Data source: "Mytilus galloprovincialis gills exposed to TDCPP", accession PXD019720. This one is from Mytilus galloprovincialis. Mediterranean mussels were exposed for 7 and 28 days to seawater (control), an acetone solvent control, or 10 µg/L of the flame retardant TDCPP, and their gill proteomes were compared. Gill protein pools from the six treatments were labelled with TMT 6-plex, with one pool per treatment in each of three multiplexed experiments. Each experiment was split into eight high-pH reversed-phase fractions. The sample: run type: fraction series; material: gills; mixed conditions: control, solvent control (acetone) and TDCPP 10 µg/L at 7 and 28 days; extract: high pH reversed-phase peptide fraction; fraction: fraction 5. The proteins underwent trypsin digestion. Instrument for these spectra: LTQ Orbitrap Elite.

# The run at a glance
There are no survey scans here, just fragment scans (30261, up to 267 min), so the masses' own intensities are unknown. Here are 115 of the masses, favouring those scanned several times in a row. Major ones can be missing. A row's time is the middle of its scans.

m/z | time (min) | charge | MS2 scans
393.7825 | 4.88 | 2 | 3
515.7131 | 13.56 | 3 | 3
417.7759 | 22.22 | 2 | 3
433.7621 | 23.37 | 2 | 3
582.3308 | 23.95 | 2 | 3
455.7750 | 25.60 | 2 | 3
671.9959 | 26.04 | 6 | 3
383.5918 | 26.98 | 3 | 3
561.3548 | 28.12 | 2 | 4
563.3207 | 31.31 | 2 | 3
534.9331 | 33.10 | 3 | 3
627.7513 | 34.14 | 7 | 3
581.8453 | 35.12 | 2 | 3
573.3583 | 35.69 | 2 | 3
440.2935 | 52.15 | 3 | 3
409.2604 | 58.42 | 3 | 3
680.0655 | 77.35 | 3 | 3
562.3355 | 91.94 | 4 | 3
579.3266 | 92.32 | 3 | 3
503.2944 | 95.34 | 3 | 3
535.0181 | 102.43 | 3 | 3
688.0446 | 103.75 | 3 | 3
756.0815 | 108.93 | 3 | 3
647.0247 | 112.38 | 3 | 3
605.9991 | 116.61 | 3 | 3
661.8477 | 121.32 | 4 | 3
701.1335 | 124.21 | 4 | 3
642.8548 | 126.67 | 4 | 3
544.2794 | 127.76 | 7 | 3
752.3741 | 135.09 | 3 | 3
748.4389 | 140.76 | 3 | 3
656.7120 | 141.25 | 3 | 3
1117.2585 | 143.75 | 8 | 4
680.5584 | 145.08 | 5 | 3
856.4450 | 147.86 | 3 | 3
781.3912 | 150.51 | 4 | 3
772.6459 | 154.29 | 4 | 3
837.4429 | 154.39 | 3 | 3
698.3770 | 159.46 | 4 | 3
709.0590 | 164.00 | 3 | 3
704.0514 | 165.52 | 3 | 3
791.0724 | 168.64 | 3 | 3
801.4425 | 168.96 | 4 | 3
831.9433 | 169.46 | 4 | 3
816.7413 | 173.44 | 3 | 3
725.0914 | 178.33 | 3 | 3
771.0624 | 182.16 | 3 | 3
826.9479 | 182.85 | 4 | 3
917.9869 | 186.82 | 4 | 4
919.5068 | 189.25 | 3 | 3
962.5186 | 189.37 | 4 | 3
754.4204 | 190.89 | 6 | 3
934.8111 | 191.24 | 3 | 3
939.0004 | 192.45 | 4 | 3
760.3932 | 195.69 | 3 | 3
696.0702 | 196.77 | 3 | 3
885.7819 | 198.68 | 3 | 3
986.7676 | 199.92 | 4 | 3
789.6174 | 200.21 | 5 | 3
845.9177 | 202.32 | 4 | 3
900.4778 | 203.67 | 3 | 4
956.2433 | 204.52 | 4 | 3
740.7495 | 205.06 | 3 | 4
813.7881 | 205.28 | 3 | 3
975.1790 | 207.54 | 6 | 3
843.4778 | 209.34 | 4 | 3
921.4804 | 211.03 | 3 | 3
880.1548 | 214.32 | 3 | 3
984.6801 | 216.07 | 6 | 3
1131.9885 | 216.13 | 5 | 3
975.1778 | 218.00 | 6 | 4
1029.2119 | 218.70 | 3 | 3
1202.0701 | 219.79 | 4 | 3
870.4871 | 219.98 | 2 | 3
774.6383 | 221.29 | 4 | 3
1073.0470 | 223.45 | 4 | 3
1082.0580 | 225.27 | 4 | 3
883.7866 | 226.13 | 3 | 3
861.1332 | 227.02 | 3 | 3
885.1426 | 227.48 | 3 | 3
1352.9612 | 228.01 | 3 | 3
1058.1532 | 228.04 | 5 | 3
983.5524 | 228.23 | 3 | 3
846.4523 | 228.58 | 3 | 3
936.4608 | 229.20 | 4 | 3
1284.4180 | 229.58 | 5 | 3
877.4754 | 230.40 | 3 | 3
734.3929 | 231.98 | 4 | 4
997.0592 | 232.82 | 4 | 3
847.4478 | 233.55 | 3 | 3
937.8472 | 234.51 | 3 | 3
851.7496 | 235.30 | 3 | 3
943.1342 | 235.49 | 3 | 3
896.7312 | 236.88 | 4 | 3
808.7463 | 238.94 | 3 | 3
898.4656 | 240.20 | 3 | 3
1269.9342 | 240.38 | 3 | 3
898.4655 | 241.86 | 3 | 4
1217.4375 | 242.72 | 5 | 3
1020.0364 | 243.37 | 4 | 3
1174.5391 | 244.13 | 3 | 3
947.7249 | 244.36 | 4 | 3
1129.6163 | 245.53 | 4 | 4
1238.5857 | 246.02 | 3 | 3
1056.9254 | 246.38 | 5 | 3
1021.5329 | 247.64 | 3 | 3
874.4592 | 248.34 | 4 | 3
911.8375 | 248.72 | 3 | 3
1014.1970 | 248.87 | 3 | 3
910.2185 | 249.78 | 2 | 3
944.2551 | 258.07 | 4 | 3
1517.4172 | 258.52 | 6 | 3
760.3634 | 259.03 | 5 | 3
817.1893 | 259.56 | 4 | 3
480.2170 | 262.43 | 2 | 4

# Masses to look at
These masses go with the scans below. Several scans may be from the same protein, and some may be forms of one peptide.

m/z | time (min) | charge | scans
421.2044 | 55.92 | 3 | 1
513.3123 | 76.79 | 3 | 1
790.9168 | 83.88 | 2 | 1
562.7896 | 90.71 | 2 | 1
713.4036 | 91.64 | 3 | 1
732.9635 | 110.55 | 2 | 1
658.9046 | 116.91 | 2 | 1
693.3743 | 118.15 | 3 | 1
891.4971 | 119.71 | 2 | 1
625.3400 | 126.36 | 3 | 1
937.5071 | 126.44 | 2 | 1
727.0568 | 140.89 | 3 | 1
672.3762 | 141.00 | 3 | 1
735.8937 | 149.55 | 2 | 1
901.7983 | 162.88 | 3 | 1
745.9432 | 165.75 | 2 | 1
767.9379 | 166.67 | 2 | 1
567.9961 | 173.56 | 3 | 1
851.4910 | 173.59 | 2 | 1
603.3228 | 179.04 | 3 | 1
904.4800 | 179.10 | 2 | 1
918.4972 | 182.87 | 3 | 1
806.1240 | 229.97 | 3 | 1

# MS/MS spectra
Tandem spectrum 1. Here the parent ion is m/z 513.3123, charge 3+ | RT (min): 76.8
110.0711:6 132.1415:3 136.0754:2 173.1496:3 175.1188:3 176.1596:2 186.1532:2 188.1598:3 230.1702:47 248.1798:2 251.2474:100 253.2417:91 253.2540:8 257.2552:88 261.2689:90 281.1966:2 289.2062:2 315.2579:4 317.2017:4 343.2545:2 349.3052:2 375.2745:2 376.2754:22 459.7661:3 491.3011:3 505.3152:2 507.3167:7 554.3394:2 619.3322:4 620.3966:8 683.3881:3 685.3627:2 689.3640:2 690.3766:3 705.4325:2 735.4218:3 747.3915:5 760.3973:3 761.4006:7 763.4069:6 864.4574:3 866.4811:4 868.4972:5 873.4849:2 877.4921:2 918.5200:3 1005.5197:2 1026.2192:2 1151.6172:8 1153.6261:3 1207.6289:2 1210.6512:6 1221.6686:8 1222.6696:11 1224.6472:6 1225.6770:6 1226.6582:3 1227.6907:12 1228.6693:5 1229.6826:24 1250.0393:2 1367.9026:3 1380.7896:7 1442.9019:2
Explained peaks: y1 (376.2754), y2 (507.3167), y3 (620.3966), y4 (735.4218), y5 (864.4574), b1 (317.2017), b4 (918.5200), b4^2+ (459.7661), a1 (289.2062), intact tag (230.1702)
Shortlist:
  [TMT6plex]-SK[TMT6plex]EDIMK[TMT6plex] | fairly confident
From: Glutathione S-transferase (MGAL_10B047883, A0A8B6CJJ3)

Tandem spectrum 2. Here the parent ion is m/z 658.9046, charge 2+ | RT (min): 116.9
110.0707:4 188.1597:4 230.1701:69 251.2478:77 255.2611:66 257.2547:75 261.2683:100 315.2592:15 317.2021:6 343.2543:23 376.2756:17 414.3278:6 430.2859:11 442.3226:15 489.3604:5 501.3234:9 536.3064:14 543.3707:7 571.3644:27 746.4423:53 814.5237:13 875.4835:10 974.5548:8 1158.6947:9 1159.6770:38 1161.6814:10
Explained peaks: y1 (376.2756), y2 (536.3064), y4 (746.4423), y5 (875.4835), y6 (974.5548), b1 (343.2543), b2 (442.3226), b3 (571.3644), a1 (315.2592), a2 (414.3278), a3 (543.3707), intact tag (230.1701)
Shortlist:
  [TMT6plex]-LVEPLC[Carbamidomethyl]K[TMT6plex] | confident
From: Collagen, type VI, alpha (MGAL_10B022863, A0A8B6H779)

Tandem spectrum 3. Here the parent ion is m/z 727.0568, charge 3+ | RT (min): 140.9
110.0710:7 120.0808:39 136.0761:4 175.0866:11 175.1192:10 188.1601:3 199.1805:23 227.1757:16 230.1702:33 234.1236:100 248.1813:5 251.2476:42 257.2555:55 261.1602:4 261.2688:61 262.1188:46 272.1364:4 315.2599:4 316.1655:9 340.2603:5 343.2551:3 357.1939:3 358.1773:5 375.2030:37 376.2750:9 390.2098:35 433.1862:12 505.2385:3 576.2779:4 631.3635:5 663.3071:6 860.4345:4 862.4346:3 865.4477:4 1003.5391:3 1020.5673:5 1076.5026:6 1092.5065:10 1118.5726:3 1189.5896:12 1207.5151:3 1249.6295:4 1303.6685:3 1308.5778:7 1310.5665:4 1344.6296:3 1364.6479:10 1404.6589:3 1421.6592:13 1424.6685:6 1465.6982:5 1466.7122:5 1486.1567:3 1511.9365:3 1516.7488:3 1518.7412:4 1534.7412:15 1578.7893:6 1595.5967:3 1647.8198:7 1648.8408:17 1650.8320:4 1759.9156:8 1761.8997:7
Explained peaks: y1 (175.1192), y3 (390.2098), y4 (505.2385), y5 (576.2779), y6 (663.3071), y7 (1020.5673), y9 (1249.6295), y10 (1364.6479), y11 (1465.6982), y12 (1578.7893), b2 (262.1188), b3 (375.2030), y2-NH3 (272.1364), y7-NH3 (1003.5391), y8-NH3 (1118.5726), b3-H2O (357.1939), b3-NH3 (358.1773), a2 (234.1236), IL-CO internal (199.1805), IL internal (227.1757), FI internal (261.1602), ILL internal (340.2603), DK[TMT6plex]SA internal (631.3635), Imm-F (120.0808), intact tag (230.1702), y11 13C (1466.7122)
Shortlist:
  NFILLLTDNDK[TMT6plex]SADTNR | confident
From: Collagen, type VI, alpha (MGAL_10B022863, A0A8B6H779)

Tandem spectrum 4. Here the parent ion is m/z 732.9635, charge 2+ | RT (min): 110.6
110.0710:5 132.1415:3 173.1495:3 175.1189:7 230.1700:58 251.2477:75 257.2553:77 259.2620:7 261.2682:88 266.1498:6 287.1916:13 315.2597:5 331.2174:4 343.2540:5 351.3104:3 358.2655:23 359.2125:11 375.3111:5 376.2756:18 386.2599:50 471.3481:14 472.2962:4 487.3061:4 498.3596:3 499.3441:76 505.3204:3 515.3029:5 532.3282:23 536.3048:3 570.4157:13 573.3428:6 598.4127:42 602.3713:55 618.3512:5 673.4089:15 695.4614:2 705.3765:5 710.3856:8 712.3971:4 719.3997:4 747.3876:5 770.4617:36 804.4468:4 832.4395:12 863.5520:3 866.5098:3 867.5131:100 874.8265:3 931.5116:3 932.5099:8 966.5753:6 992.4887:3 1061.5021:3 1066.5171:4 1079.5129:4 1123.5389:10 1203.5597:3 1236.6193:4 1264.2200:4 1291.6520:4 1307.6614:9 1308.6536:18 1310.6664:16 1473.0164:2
Explained peaks: y1 (376.2756), y2 (505.3204), y3 (602.3713), y4 (673.4089), y5 (770.4617), y6 (867.5131), y7 (966.5753), b1 (287.1916), b2 (386.2599), b3 (499.3441), b4 (598.4127), b5 (695.4614), b7 (863.5520), y2-H2O (487.3061), a2 (358.2655), a3 (471.3481), a4 (570.4157), PPA internal (266.1498), intact tag (230.1700)
Shortlist:
  [TMT6plex]-GVIVPPAPEK[TMT6plex] | confident
From: Sorting nexin-2 (MGAL_10B019760, A0A8B6DEG7)

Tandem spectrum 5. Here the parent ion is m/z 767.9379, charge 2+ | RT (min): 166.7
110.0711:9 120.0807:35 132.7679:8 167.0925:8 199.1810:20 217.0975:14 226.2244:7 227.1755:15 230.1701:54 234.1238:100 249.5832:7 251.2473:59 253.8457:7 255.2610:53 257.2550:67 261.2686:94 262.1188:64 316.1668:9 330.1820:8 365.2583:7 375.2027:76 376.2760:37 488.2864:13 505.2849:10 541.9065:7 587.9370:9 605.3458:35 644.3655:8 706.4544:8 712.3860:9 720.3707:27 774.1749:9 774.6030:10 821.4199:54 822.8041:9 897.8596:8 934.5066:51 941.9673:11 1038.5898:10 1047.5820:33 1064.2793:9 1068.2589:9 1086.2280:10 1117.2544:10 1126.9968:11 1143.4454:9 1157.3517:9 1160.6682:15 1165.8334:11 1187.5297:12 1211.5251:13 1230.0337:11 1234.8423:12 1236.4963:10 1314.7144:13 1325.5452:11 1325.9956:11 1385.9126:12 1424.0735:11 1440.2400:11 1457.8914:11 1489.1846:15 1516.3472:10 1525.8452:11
Relative to scan 3, this peptide measures about 644.29 Da lighter. Shared peaks include that scan's b2 and b3. Shifted by that mass: scan 3's y7 to 376.2760 (y1 here), y9 to 605.3458 (y3 here), y10 to 720.3707 (y4 here), y11 to 821.4199 (y5 here), y12 to 934.5066 (y6 here).
Explained peaks: y1 (376.2760), y3 (605.3458), y4 (720.3707), y5 (821.4199), y6 (934.5066), y7 (1047.5820), y8 (1160.6682), b2 (262.1188), b3 (375.2027), b4 (488.2864), a2 (234.1238), IL-CO internal (199.1810), IL internal (227.1755), Imm-F (120.0807), intact tag (230.1701)
Shortlist:
  NFILLLTDNDK[TMT6plex] | confident
From: Collagen, type VI, alpha (MGAL_10B022863, A0A8B6H779)

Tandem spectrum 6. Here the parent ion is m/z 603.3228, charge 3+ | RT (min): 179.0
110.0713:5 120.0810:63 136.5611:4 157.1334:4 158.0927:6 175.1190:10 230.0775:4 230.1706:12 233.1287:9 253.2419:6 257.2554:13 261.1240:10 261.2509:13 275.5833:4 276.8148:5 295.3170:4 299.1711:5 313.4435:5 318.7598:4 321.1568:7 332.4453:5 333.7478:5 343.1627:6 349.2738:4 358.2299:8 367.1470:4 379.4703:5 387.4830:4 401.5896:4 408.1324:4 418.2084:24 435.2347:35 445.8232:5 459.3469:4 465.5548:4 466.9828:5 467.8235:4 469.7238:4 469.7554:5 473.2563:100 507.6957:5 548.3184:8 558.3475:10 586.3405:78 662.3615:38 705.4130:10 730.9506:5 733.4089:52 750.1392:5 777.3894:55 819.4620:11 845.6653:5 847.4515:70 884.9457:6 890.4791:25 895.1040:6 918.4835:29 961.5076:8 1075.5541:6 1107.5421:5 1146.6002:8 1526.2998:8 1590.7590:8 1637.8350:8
Explained peaks: y1 (175.1190), y3 (435.2347), y4 (548.3184), y5 (662.3615), y6 (777.3894), y7 (890.4791), y8 (961.5076), y9 (1075.5541), b1 (358.2299), b2 (473.2563), b3 (586.3405), b4 (733.4089), b5 (847.4515), b6 (918.4835), b8 (1146.6002), y1-NH3 (158.0927), y2-NH3 (321.1568), y3-NH3 (418.2084), a3 (558.3475), a4 (705.4130), a5 (819.4620), DN internal (230.0775), PY-CO internal (233.1287), PY internal (261.1240), NAI internal (299.1711), IDN internal (343.1627), Imm-F (120.0810), intact tag (230.1706)
Shortlist:
  [TMT6plex]-QDIFNAIDNIPYR | confident
From: Collagen, type VI, alpha (MGAL_10B022863, A0A8B6H779)

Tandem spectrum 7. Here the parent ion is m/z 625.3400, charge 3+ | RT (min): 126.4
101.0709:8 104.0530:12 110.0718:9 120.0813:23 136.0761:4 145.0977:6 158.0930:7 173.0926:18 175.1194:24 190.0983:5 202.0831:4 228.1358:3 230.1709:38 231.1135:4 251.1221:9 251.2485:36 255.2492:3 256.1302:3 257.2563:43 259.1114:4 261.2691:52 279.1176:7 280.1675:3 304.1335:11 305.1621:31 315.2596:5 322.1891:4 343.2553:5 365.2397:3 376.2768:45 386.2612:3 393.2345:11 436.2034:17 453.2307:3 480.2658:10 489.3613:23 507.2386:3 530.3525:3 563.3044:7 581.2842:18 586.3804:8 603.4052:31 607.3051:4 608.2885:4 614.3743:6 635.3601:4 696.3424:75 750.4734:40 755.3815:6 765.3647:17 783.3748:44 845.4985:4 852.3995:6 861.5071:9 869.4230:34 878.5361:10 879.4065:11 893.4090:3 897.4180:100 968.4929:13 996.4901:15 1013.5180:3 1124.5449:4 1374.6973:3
Explained peaks: y1 (376.2768), y2 (489.3613), y3 (603.4052), y4 (750.4734), y5 (878.5361), b1 (393.2345), b2 (480.2658), b4 (696.3424), b5 (783.3748), b6 (897.4180), b7 (996.4901), b8 (1124.5449), y3-NH3 (586.3804), y5-NH3 (861.5071), b3-H2O (563.3044), b5-H2O (765.3647), b6-H2O (879.4065), a1 (365.2397), a5 (755.3815), a6 (869.4230), a7 (968.4929), SN internal (202.0831), VQ internal (228.1358), Imm-Q (101.0709), Imm-F (120.0813), Imm-Y (136.0761), intact tag (230.1709)
Shortlist:
  [TMT6plex]-YSTDSNVQFNLK[TMT6plex] | confident
From: Collagen, type VI, alpha (MGAL_10B022863, A0A8B6H779)

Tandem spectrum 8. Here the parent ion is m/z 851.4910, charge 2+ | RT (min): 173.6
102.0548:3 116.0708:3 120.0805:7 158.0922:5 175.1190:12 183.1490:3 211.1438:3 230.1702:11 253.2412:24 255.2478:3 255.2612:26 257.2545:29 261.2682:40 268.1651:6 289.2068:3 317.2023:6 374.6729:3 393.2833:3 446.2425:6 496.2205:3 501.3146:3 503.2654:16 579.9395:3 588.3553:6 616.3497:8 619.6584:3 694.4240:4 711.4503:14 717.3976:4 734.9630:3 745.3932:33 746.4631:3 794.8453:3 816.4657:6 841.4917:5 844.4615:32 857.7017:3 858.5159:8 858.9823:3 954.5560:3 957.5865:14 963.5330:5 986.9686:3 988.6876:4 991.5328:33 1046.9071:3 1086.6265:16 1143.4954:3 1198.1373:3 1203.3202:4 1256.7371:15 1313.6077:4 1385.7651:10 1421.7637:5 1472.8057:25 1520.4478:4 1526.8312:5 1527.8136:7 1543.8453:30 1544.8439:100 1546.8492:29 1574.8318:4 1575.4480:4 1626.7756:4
Explained peaks: y1 (175.1190), y5 (501.3146), y7 (711.4503), y8 (858.5159), y9 (957.5865), y10 (1086.6265), y12 (1256.7371), y13 (1385.7651), b1 (317.2023), b2 (446.2425), b3 (503.2654), b4 (616.3497), b5 (745.3932), b6 (844.4615), b7 (991.5328), y1-NH3 (158.0922), y7-NH3 (694.4240), y8-NH3 (841.4917), a1 (289.2068), a4 (588.3553), a5 (717.3976), a6 (816.4657), a7 (963.5330), PIG internal (268.1651), Imm-E (102.0548), Imm-F (120.0805), intact tag (230.1702)
Shortlist:
  [TMT6plex]-SEGIEVFPIGIGVR | confident
From: Collagen, type VI, alpha (MGAL_10B022863, A0A8B6H779)

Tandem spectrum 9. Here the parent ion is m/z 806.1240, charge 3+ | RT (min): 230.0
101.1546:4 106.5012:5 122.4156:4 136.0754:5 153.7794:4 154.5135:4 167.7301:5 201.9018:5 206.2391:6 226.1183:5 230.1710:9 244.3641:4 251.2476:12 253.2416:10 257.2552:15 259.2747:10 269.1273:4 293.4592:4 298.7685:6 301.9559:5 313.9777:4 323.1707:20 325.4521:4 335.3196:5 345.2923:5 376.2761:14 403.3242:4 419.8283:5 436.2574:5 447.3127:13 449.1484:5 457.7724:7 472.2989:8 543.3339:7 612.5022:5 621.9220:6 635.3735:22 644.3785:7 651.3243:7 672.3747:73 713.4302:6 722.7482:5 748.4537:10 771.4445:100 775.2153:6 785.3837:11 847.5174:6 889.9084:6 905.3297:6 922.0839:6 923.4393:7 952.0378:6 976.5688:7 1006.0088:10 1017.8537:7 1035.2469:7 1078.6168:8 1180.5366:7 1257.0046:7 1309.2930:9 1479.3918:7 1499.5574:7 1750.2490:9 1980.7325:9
Explained peaks: y1 (376.2761), y2 (447.3127), y4 (635.3735), y5 (748.4537), y7 (976.5688), b2 (472.2989), b3 (543.3339), b4 (672.3747), b5 (771.4445), a4 (644.3785), PQ internal (226.1183), PPQ internal (323.1707), PPQI internal (436.2574), Imm-Y (136.0754), intact tag (230.1710)
Shortlist:
  [TMT6plex]-ELAEVPPQIYADLLGMAK[TMT6plex] | confident
From: Collagen, type VI, alpha (MGAL_10B022863, A0A8B6H779)

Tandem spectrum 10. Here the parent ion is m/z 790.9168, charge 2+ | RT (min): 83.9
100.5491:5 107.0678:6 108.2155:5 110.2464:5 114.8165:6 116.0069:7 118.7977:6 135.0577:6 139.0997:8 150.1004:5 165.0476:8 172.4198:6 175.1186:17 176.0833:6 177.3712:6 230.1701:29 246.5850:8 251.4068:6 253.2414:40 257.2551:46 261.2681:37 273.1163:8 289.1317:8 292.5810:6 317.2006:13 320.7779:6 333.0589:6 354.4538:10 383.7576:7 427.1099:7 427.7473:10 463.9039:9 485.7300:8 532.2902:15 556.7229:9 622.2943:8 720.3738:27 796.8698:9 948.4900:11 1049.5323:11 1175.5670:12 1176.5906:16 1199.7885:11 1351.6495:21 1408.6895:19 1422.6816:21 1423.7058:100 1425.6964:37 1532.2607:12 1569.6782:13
Explained peaks: y1 (175.1186), y10 (948.4900), y11 (1049.5323), b1 (317.2006), b3 (532.2902), b5 (720.3738), b11 (1176.5906), y2-NH3 (289.1317), intact tag (230.1701)
Shortlist:
  [TMT6plex]-STNTSALSGAGVMR | fairly confident
From: Sorting nexin-2 (MGAL_10B019760, A0A8B6DEG7)

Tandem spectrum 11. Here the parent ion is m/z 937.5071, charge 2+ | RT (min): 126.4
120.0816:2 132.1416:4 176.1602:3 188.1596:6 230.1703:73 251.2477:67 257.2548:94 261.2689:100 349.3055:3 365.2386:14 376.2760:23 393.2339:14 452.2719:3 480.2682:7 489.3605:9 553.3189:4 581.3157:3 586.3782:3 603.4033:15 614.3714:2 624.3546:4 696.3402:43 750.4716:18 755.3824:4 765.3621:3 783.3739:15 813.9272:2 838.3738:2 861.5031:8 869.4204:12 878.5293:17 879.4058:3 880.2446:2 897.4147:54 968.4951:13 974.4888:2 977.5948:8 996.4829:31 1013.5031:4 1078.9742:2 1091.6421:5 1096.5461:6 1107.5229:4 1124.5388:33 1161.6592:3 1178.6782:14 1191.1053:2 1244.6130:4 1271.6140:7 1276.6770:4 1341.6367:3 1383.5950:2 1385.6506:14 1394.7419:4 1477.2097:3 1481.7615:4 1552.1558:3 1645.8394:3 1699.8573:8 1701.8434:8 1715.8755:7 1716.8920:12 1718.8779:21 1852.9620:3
The same neutral mass as scan 7, at another charge and at about the same time. The peaks in common include scan 7's b6, b7, b8, y1, y2, y3, y4 and y5.
Explained peaks: y1 (376.2760), y2 (489.3605), y3 (603.4033), y4 (750.4716), y5 (878.5293), y6 (977.5948), y7 (1091.6421), y8 (1178.6782), y10 (1394.7419), b1 (393.2339), b2 (480.2682), b3 (581.3157), b4 (696.3402), b5 (783.3739), b6 (897.4147), b7 (996.4829), b8 (1124.5388), b9 (1271.6140), b10 (1385.6506), y3-NH3 (586.3782), y5-NH3 (861.5031), y9-NH3 (1276.6770), b5-H2O (765.3621), b6-H2O (879.4058), b8-NH3 (1107.5229), a1 (365.2386), a2 (452.2719), a3 (553.3189), a5 (755.3824), a6 (869.4204), a7 (968.4951), a8 (1096.5461), Imm-F (120.0816), intact tag (230.1703)
Shortlist:
  [TMT6plex]-YSTDSNVQFNLK[TMT6plex] | confident
From: Collagen, type VI, alpha (MGAL_10B022863, A0A8B6H779)

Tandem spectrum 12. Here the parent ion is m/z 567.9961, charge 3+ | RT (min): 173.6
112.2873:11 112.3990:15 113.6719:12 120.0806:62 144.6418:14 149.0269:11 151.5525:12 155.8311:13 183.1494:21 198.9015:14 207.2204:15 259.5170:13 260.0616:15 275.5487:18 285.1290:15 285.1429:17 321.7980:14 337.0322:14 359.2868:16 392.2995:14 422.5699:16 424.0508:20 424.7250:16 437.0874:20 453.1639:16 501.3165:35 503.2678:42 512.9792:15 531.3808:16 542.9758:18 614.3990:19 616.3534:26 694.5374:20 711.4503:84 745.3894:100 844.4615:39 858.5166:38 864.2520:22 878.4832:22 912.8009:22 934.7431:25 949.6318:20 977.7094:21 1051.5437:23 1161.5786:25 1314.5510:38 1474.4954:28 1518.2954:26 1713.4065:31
Same neutral mass as scan 8, at another charge and at about the same time. Shared peaks include scan 8's b3, b4, b5, b6, y5, y7 and y8.
Explained peaks: y5 (501.3165), y6 (614.3990), y7 (711.4503), y8 (858.5166), b3 (503.2678), b4 (616.3534), b5 (745.3894), b6 (844.4615), Imm-F (120.0806)
Shortlist:
  [TMT6plex]-SEGIEVFPIGIGVR | confident
From: Collagen, type VI, alpha (MGAL_10B022863, A0A8B6H779)

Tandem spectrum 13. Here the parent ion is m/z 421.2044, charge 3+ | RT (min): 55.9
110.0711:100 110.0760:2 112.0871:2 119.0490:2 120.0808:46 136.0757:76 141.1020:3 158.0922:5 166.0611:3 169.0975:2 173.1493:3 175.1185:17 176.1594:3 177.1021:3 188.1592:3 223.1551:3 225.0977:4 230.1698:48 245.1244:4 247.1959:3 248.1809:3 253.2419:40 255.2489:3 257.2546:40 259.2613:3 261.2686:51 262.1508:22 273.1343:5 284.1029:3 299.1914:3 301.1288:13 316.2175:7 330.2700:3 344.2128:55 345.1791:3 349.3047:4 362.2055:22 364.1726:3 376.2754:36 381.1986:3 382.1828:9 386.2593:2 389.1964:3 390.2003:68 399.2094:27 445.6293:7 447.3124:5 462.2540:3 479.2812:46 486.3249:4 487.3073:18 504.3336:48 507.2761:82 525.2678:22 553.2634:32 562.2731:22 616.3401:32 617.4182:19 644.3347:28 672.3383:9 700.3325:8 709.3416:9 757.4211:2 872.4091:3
Explained peaks: y1 (175.1185), y2 (262.1508), y3 (399.2094), y4 (562.2731), y5 (709.3416), y6 (872.4091), b1 (390.2003), b2 (553.2634), b3 (700.3325), y1-NH3 (158.0922), y2-NH3 (245.1244), y3-H2O (381.1986), y3-NH3 (382.1828), a1 (362.2055), a2 (525.2678), a3 (672.3383), HS internal (225.0977), YH-CO internal (273.1343), YH internal (301.1288), Imm-H (110.0711), Imm-R-NH3 (112.0871), Imm-F (120.0808), Imm-Y (136.0757), intact tag (230.1698)
Shortlist:
  [TMT6plex]-C[Carbamidomethyl]YFYHSR | confident
From: 26S proteasome regulatory subunit RPN3 (MGAL_10B088474, A0A8B6GHX0)

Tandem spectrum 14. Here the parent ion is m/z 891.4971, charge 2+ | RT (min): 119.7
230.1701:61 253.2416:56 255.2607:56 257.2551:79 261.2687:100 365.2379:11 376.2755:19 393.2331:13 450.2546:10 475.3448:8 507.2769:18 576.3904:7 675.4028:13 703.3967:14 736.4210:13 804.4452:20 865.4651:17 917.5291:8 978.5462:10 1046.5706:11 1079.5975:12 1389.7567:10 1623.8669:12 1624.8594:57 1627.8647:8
Explained peaks: y1 (376.2755), y2 (475.3448), y3 (576.3904), y4 (736.4210), y5 (865.4651), y6 (978.5462), y7 (1079.5975), y11 (1389.7567), b1 (393.2331), b2 (450.2546), b3 (507.2769), b5 (703.3967), b6 (804.4452), b7 (917.5291), b8 (1046.5706), a1 (365.2379), a5 (675.4028), intact tag (230.1701)
Shortlist:
  [TMT6plex]-YGGPVTIEC[Carbamidomethyl]TVK[TMT6plex] | confident
From: Collagen, type VI, alpha (MGAL_10B022863, A0A8B6H779)

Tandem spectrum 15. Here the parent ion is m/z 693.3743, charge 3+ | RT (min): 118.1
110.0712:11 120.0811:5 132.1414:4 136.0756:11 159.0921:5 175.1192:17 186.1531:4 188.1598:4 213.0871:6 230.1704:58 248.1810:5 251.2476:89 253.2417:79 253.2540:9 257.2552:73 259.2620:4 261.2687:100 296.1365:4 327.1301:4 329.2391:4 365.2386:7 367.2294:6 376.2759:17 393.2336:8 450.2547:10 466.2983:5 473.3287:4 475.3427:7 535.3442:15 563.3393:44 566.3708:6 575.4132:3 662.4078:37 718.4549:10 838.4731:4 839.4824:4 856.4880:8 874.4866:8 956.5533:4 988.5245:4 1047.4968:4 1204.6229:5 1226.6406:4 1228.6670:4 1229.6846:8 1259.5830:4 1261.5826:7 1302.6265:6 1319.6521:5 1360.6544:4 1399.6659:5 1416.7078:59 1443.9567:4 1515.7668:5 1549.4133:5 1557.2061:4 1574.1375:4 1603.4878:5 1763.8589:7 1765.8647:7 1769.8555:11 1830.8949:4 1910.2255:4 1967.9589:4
Explained peaks: y1 (175.1192), y3 (718.4549), y7 (1204.6229), y8 (1319.6521), y9 (1416.7078), y10 (1515.7668), b1 (393.2336), b2 (450.2547), b3 (563.3393), b4 (662.4078), b6 (874.4866), b7 (988.5245), b10 (1360.6544), y8-NH3 (1302.6265), a1 (365.2386), a3 (535.3442), PDN internal (327.1301), Imm-Y (136.0756), Imm-W (159.0921), intact tag (230.1704)
Shortlist:
  [TMT6plex]-YGLVPDNEQDK[TMT6plex]WR | confident
From: Glutathione S-transferase (MGAL_10B047883, A0A8B6CJJ3)

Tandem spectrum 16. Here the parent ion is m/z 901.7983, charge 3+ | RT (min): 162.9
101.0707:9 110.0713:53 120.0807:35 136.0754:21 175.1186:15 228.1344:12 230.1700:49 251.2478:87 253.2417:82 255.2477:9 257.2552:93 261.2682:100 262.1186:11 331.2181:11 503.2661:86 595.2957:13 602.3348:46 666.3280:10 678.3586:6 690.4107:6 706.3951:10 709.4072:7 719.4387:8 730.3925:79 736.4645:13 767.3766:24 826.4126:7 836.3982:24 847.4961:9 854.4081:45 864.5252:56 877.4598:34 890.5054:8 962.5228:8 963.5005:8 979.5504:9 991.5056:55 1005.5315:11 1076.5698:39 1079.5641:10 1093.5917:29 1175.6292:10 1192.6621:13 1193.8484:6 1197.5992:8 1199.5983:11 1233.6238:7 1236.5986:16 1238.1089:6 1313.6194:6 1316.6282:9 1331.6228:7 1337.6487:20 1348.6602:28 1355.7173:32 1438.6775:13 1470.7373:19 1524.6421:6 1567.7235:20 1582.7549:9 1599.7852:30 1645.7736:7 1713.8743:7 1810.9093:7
Explained peaks: y1 (175.1186), y4 (736.4645), y6 (864.5252), y7 (979.5504), y8 (1093.5917), y9 (1192.6621), y10 (1355.7173), y10^2+ (678.3586), y11 (1470.7373), y12 (1599.7852), b1 (331.2181), b3 (503.2661), b4 (602.3348), b5 (730.3925), b6 (877.4598), b7 (991.5056), b9 (1233.6238), b10 (1348.6602), y4-NH3 (719.4387), y6-NH3 (847.4961), y7-NH3 (962.5228), y8-NH3 (1076.5698), y9-NH3 (1175.6292), y12-NH3 (1582.7549), b10-NH3 (1331.6228), VQ internal (228.1344), FN internal (262.1186), Imm-Q (101.0707), Imm-F (120.0807), Imm-Y (136.0754), intact tag (230.1700)
Shortlist:
  [TMT6plex]-TGDVQFNLEDYVNDGAGFK[TMT6plex]R | confident
From: Collagen, type VI, alpha (MGAL_10B022863, A0A8B6H779)
Probable co-eluting peptide: [TMT6plex]-SYDATSHFETTC[Carbamidomethyl]ADVIQVFER, 3+, precursor 902.43. Ions: b3 (595.2957), b4 (666.3280), b5 (767.3766), b6 (854.4081), y7 (890.5054), y8 (1005.5315), y10 (1236.5986), y11 (1337.6487)

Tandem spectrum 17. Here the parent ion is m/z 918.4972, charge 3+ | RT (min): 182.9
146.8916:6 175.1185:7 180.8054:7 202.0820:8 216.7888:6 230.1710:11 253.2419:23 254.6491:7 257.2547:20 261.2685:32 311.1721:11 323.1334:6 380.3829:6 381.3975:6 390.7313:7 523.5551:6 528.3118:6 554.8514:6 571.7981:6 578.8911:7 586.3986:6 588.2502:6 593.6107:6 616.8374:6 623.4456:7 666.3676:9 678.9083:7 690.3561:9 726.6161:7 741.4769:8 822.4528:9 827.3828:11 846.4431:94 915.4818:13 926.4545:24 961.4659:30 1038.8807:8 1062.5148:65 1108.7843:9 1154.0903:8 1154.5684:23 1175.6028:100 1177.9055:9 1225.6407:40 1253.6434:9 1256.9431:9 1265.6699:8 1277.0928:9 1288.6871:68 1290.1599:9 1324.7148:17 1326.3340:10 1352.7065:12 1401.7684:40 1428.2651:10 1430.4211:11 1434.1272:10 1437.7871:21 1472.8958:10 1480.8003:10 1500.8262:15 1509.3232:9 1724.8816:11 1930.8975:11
Explained peaks: y1 (175.1185), y6 (690.3561), y8 (846.4431), y9 (961.4659), y10 (1062.5148), y11 (1175.6028), y12 (1288.6871), y13 (1401.7684), y14 (1500.8262), b9 (1154.5684), b10 (1253.6434), b11 (1352.7065), b23^2+ (1290.1599), b6-NH3 (827.3828), b7-NH3 (926.4545), a10 (1225.6407), a11 (1324.7148), SN internal (202.0820), VPN internal (311.1721), intact tag (230.1710)
Shortlist:
  [TMT6plex]-NGDRDGVPNVVIILTDGVSNINSR | tentative
  [TMT6plex]-NGDRDGVPNVVLILTDGVSNINSR | tentative
From: Collagen, type VI, alpha (MGAL_10B022863, A0A8B6H779)

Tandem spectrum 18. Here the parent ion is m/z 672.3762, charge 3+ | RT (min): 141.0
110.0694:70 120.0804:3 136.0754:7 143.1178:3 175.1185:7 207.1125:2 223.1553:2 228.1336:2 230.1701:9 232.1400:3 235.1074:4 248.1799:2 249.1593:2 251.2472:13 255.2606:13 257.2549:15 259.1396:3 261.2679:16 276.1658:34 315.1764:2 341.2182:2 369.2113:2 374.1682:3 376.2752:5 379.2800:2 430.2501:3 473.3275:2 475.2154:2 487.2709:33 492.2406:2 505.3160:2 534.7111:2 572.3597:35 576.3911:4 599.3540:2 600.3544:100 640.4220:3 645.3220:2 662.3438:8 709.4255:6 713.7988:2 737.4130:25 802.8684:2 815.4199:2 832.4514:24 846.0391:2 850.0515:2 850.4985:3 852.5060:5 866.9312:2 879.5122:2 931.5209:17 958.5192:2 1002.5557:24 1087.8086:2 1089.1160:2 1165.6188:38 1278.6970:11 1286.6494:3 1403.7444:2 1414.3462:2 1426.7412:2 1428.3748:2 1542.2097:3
Explained peaks: y1 (175.1185), y2 (276.1658), y4 (492.2406), y6 (662.3438), y8 (832.4514), y9 (931.5209), y10 (1002.5557), y11 (1165.6188), y12 (1278.6970), b2 (430.2501), b3 (487.2709), b4 (600.3544), b5 (737.4130), b5^2+ (369.2113), b6 (850.4985), y2-NH3 (259.1396), y3-NH3 (374.1682), y4-NH3 (475.2154), y6-NH3 (645.3220), y8-NH3 (815.4199), a4 (572.3597), YA-CO internal (207.1125), AVG internal (228.1336), YA internal (235.1074), AVGI internal (341.2182), Imm-H (110.0694), Imm-Y (136.0754), intact tag (230.1701)
Shortlist:
  [TMT6plex]-AEGIHIYAVGIGLTDTR | confident
From: Collagen, type VI, alpha (MGAL_10B022863, A0A8B6H779)

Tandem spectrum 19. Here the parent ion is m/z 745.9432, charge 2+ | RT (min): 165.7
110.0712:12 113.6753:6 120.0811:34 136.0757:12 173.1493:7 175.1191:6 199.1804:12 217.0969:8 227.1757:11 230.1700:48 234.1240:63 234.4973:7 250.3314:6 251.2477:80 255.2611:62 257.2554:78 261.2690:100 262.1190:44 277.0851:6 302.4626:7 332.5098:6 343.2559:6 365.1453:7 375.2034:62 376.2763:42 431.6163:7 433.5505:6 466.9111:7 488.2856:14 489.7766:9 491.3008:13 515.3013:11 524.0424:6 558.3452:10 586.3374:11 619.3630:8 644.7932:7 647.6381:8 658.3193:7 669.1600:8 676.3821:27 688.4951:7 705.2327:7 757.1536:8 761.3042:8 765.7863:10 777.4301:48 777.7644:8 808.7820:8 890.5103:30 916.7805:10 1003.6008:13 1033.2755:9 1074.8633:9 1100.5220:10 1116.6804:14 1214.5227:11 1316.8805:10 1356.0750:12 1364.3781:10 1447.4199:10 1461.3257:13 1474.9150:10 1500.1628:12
Explained peaks: y1 (376.2763), y2 (491.3008), y3 (619.3630), y4 (676.3821), y5 (777.4301), y6 (890.5103), y7 (1003.6008), y8 (1116.6804), b2 (262.1190), b3 (375.2034), b4 (488.2856), a2 (234.1240), Imm-F (120.0811), intact tag (230.1700)
Shortlist:
  NFILLITGQDK[TMT6plex] | confident
From: Collagen, type VI, alpha (MGAL_10B022863, A0A8B6H779)

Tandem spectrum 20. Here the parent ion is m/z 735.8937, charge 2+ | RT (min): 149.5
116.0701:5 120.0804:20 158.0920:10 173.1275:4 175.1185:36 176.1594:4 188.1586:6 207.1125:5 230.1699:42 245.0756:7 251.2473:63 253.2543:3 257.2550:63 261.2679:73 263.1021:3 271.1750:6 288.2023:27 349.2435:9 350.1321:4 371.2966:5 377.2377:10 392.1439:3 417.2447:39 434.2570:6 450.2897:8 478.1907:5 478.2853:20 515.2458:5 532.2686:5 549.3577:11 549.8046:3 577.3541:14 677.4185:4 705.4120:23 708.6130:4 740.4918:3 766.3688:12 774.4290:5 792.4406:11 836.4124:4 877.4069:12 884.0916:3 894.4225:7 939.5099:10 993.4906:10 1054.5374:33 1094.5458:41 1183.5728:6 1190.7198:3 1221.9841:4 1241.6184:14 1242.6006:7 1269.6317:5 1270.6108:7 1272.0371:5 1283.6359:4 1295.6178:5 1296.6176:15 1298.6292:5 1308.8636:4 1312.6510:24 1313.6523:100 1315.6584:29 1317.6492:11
Explained peaks: y1 (175.1185), y2 (288.2023), y3 (417.2447), y4 (532.2686), y6 (766.3688), y7 (894.4225), y8 (993.4906), y9 (1094.5458), b1 (377.2377), b2 (478.2853), b3 (577.3541), b4 (705.4120), b5 (792.4406), b6 (939.5099), b7 (1054.5374), b8 (1183.5728), y1-NH3 (158.0920), y2-NH3 (271.1750), y4-NH3 (515.2458), y7-NH3 (877.4069), b5-H2O (774.4290), a1 (349.2435), a2 (450.2897), a3 (549.3577), a4 (677.4185), DE internal (245.0756), FD internal (263.1021), SFD internal (350.1321), FDE internal (392.1439), QSFD internal (478.1907), Imm-F (120.0804), intact tag (230.1699)
Shortlist:
  [TMT6plex]-FTVQSFDELR | confident
From: Collagen, type VI, alpha (MGAL_10B022863, A0A8B6H779)

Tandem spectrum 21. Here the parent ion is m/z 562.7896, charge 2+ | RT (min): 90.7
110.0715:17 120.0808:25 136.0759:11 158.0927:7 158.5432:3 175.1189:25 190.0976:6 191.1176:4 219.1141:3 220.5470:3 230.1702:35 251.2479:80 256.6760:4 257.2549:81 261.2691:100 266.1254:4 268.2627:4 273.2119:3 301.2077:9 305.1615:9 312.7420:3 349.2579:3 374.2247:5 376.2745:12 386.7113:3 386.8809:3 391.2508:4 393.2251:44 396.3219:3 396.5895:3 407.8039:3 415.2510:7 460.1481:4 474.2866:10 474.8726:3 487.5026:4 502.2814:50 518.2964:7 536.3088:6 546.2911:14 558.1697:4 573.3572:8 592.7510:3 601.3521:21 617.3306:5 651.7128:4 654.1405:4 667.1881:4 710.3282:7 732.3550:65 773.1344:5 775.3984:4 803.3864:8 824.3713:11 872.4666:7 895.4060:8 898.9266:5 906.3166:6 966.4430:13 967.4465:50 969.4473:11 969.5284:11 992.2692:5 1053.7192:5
Explained peaks: y1 (175.1189), y3 (393.2251), y6 (710.3282), y7 (824.3713), b1 (301.2077), b2 (415.2510), b3 (546.2911), b4 (617.3306), b5 (732.3550), b6 (803.3864), y1-NH3 (158.0927), y2-NH3 (305.1615), a1 (273.2119), a3 (518.2964), a6 (775.3984), Imm-F (120.0808), intact tag (230.1702)
Shortlist:
  [TMT6plex]-ANMADAFR | confident
From: Collagen, type VI, alpha (MGAL_10B022863, A0A8B6H779)

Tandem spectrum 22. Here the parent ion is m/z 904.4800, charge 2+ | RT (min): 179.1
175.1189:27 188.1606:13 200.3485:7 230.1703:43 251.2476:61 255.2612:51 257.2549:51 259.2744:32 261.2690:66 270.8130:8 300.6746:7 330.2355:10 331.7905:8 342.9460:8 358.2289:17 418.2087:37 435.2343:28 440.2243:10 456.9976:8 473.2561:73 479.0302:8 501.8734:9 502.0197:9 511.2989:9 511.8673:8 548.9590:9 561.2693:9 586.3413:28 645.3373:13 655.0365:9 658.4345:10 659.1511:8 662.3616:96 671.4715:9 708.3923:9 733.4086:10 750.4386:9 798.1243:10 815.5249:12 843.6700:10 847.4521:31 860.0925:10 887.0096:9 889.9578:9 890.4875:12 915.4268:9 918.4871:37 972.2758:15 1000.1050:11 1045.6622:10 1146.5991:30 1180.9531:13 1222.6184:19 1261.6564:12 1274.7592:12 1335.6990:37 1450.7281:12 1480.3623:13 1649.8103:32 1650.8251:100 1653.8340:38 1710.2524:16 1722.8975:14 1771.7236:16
Same neutral mass as scan 6, at another charge and at about the same time. The peaks in common include that scan's b3, b4, b5, b6, b8, y1, y3 and y5.
Explained peaks: y1 (175.1189), y3 (435.2343), y5 (662.3616), y10 (1222.6184), y11 (1335.6990), y12 (1450.7281), b1 (358.2289), b2 (473.2561), b3 (586.3413), b4 (733.4086), b5 (847.4521), b6 (918.4871), b8 (1146.5991), y3-NH3 (418.2087), y5-NH3 (645.3373), a1 (330.2355), a6 (890.4875), intact tag (230.1703)
Shortlist:
  [TMT6plex]-QDIFNAIDNIPYR | confident
From: Collagen, type VI, alpha (MGAL_10B022863, A0A8B6H779)

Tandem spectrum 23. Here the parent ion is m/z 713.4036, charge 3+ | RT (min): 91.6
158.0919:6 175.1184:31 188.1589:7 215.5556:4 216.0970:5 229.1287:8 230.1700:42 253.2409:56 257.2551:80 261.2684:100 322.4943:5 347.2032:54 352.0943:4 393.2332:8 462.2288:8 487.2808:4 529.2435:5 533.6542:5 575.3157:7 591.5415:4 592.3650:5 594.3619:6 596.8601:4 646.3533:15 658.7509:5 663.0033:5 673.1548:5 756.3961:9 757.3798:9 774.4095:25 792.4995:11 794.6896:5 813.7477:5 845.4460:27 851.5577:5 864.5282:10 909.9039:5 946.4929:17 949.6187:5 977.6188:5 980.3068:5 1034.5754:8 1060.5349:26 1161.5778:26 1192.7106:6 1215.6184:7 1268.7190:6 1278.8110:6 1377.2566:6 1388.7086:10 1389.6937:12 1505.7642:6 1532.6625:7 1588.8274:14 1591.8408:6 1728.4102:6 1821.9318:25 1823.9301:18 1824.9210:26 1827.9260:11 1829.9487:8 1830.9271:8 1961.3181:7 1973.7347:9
Explained peaks: y1 (175.1184), y3 (347.2032), y4 (462.2288), y5 (575.3157), y6 (646.3533), y7 (774.4095), y8 (845.4460), y9 (946.4929), y10 (1060.5349), y11 (1161.5778), y14 (1388.7086), b1 (393.2332), b4 (864.5282), b5 (977.6188), b7 (1192.7106), b7^2+ (596.8601), y1-NH3 (158.0919), y2-NH3 (229.1287), y7-H2O (756.3961), y7-NH3 (757.3798), a5 (949.6187), intact tag (230.1700)
Shortlist:
  [TMT6plex]-YK[TMT6plex]GGITNTAQAIDTAR | confident
From: Collagen, type VI, alpha (MGAL_10B022863, A0A8B6H779)

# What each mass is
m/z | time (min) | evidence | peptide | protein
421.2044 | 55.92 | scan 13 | [TMT6plex]-C[Carbamidomethyl]YFYHSR | 26S proteasome regulatory subunit RPN3 (A0A8B6GHX0)
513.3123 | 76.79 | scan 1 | [TMT6plex]-SK[TMT6plex]EDIMK[TMT6plex] | Glutathione S-transferase (A0A8B6CJJ3)
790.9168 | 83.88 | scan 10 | [TMT6plex]-STNTSALSGAGVMR | Sorting nexin-2 (A0A8B6DEG7)
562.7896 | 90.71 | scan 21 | [TMT6plex]-ANMADAFR | Collagen, type VI, alpha (A0A8B6H779)
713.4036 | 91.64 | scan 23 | [TMT6plex]-YK[TMT6plex]GGITNTAQAIDTAR | Collagen, type VI, alpha (A0A8B6H779)
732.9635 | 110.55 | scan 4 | [TMT6plex]-GVIVPPAPEK[TMT6plex] | Sorting nexin-2 (A0A8B6DEG7)
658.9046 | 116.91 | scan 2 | [TMT6plex]-LVEPLC[Carbamidomethyl]K[TMT6plex] | Collagen, type VI, alpha (A0A8B6H779)
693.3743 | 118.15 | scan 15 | [TMT6plex]-YGLVPDNEQDK[TMT6plex]WR | Glutathione S-transferase (A0A8B6CJJ3)
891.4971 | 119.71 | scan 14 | [TMT6plex]-YGGPVTIEC[Carbamidomethyl]TVK[TMT6plex] | Collagen, type VI, alpha (A0A8B6H779)
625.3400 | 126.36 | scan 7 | [TMT6plex]-YSTDSNVQFNLK[TMT6plex] | Collagen, type VI, alpha (A0A8B6H779)
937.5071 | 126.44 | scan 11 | [TMT6plex]-YSTDSNVQFNLK[TMT6plex] | Collagen, type VI, alpha (A0A8B6H779)
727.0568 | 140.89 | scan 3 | NFILLLTDNDK[TMT6plex]SADTNR | Collagen, type VI, alpha (A0A8B6H779)
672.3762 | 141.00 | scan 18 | [TMT6plex]-AEGIHIYAVGIGLTDTR | Collagen, type VI, alpha (A0A8B6H779)
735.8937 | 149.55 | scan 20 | [TMT6plex]-FTVQSFDELR | Collagen, type VI, alpha (A0A8B6H779)
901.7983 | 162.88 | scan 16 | [TMT6plex]-TGDVQFNLEDYVNDGAGFK[TMT6plex]R | Collagen, type VI, alpha (A0A8B6H779)
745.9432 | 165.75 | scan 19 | NFILLITGQDK[TMT6plex] | Collagen, type VI, alpha (A0A8B6H779)
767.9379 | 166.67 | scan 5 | NFILLLTDNDK[TMT6plex] | Collagen, type VI, alpha (A0A8B6H779)
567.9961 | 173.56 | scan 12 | [TMT6plex]-SEGIEVFPIGIGVR | Collagen, type VI, alpha (A0A8B6H779)
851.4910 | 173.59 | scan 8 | [TMT6plex]-SEGIEVFPIGIGVR | Collagen, type VI, alpha (A0A8B6H779)
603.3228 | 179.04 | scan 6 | [TMT6plex]-QDIFNAIDNIPYR | Collagen, type VI, alpha (A0A8B6H779)
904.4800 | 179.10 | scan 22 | [TMT6plex]-QDIFNAIDNIPYR | Collagen, type VI, alpha (A0A8B6H779)
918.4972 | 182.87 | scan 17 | [TMT6plex]-NGDRDGVPNVVIILTDGVSNINSR (I or L uncertain) | Collagen, type VI, alpha (A0A8B6H779)
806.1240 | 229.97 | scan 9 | [TMT6plex]-ELAEVPPQIYADLLGMAK[TMT6plex] | Collagen, type VI, alpha (A0A8B6H779)

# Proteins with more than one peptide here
- Scans 1 and 15: 2 peptides of Glutathione S-transferase (MGAL_10B047883, A0A8B6CJJ3). These scans cover residues 51-57 and 97-109 of its 244 residues.
- Scans 2, 3, 5, 6, 7, 8, 9, 11, 12, 14, 16, 17, 18, 19, 20, 21, 22 and 23: 15 peptides of Collagen, type VI, alpha (MGAL_10B022863, A0A8B6H779). These scans cover residues 1772-1785, 2036-2045, 2136-2148, 2170-2193, 2736-2747, 2764-2779, 2795-2805, 2859-2876, 2901-2912, 3931-3947, 4744-4763, 4802-4818, 5538-5544 and 5666-5673 of its 6443 residues.
- Scans 4 and 10: 2 peptides of Sorting nexin-2 (MGAL_10B019760, A0A8B6DEG7). These scans cover residues 208-217 and 277-290 of its 526 residues.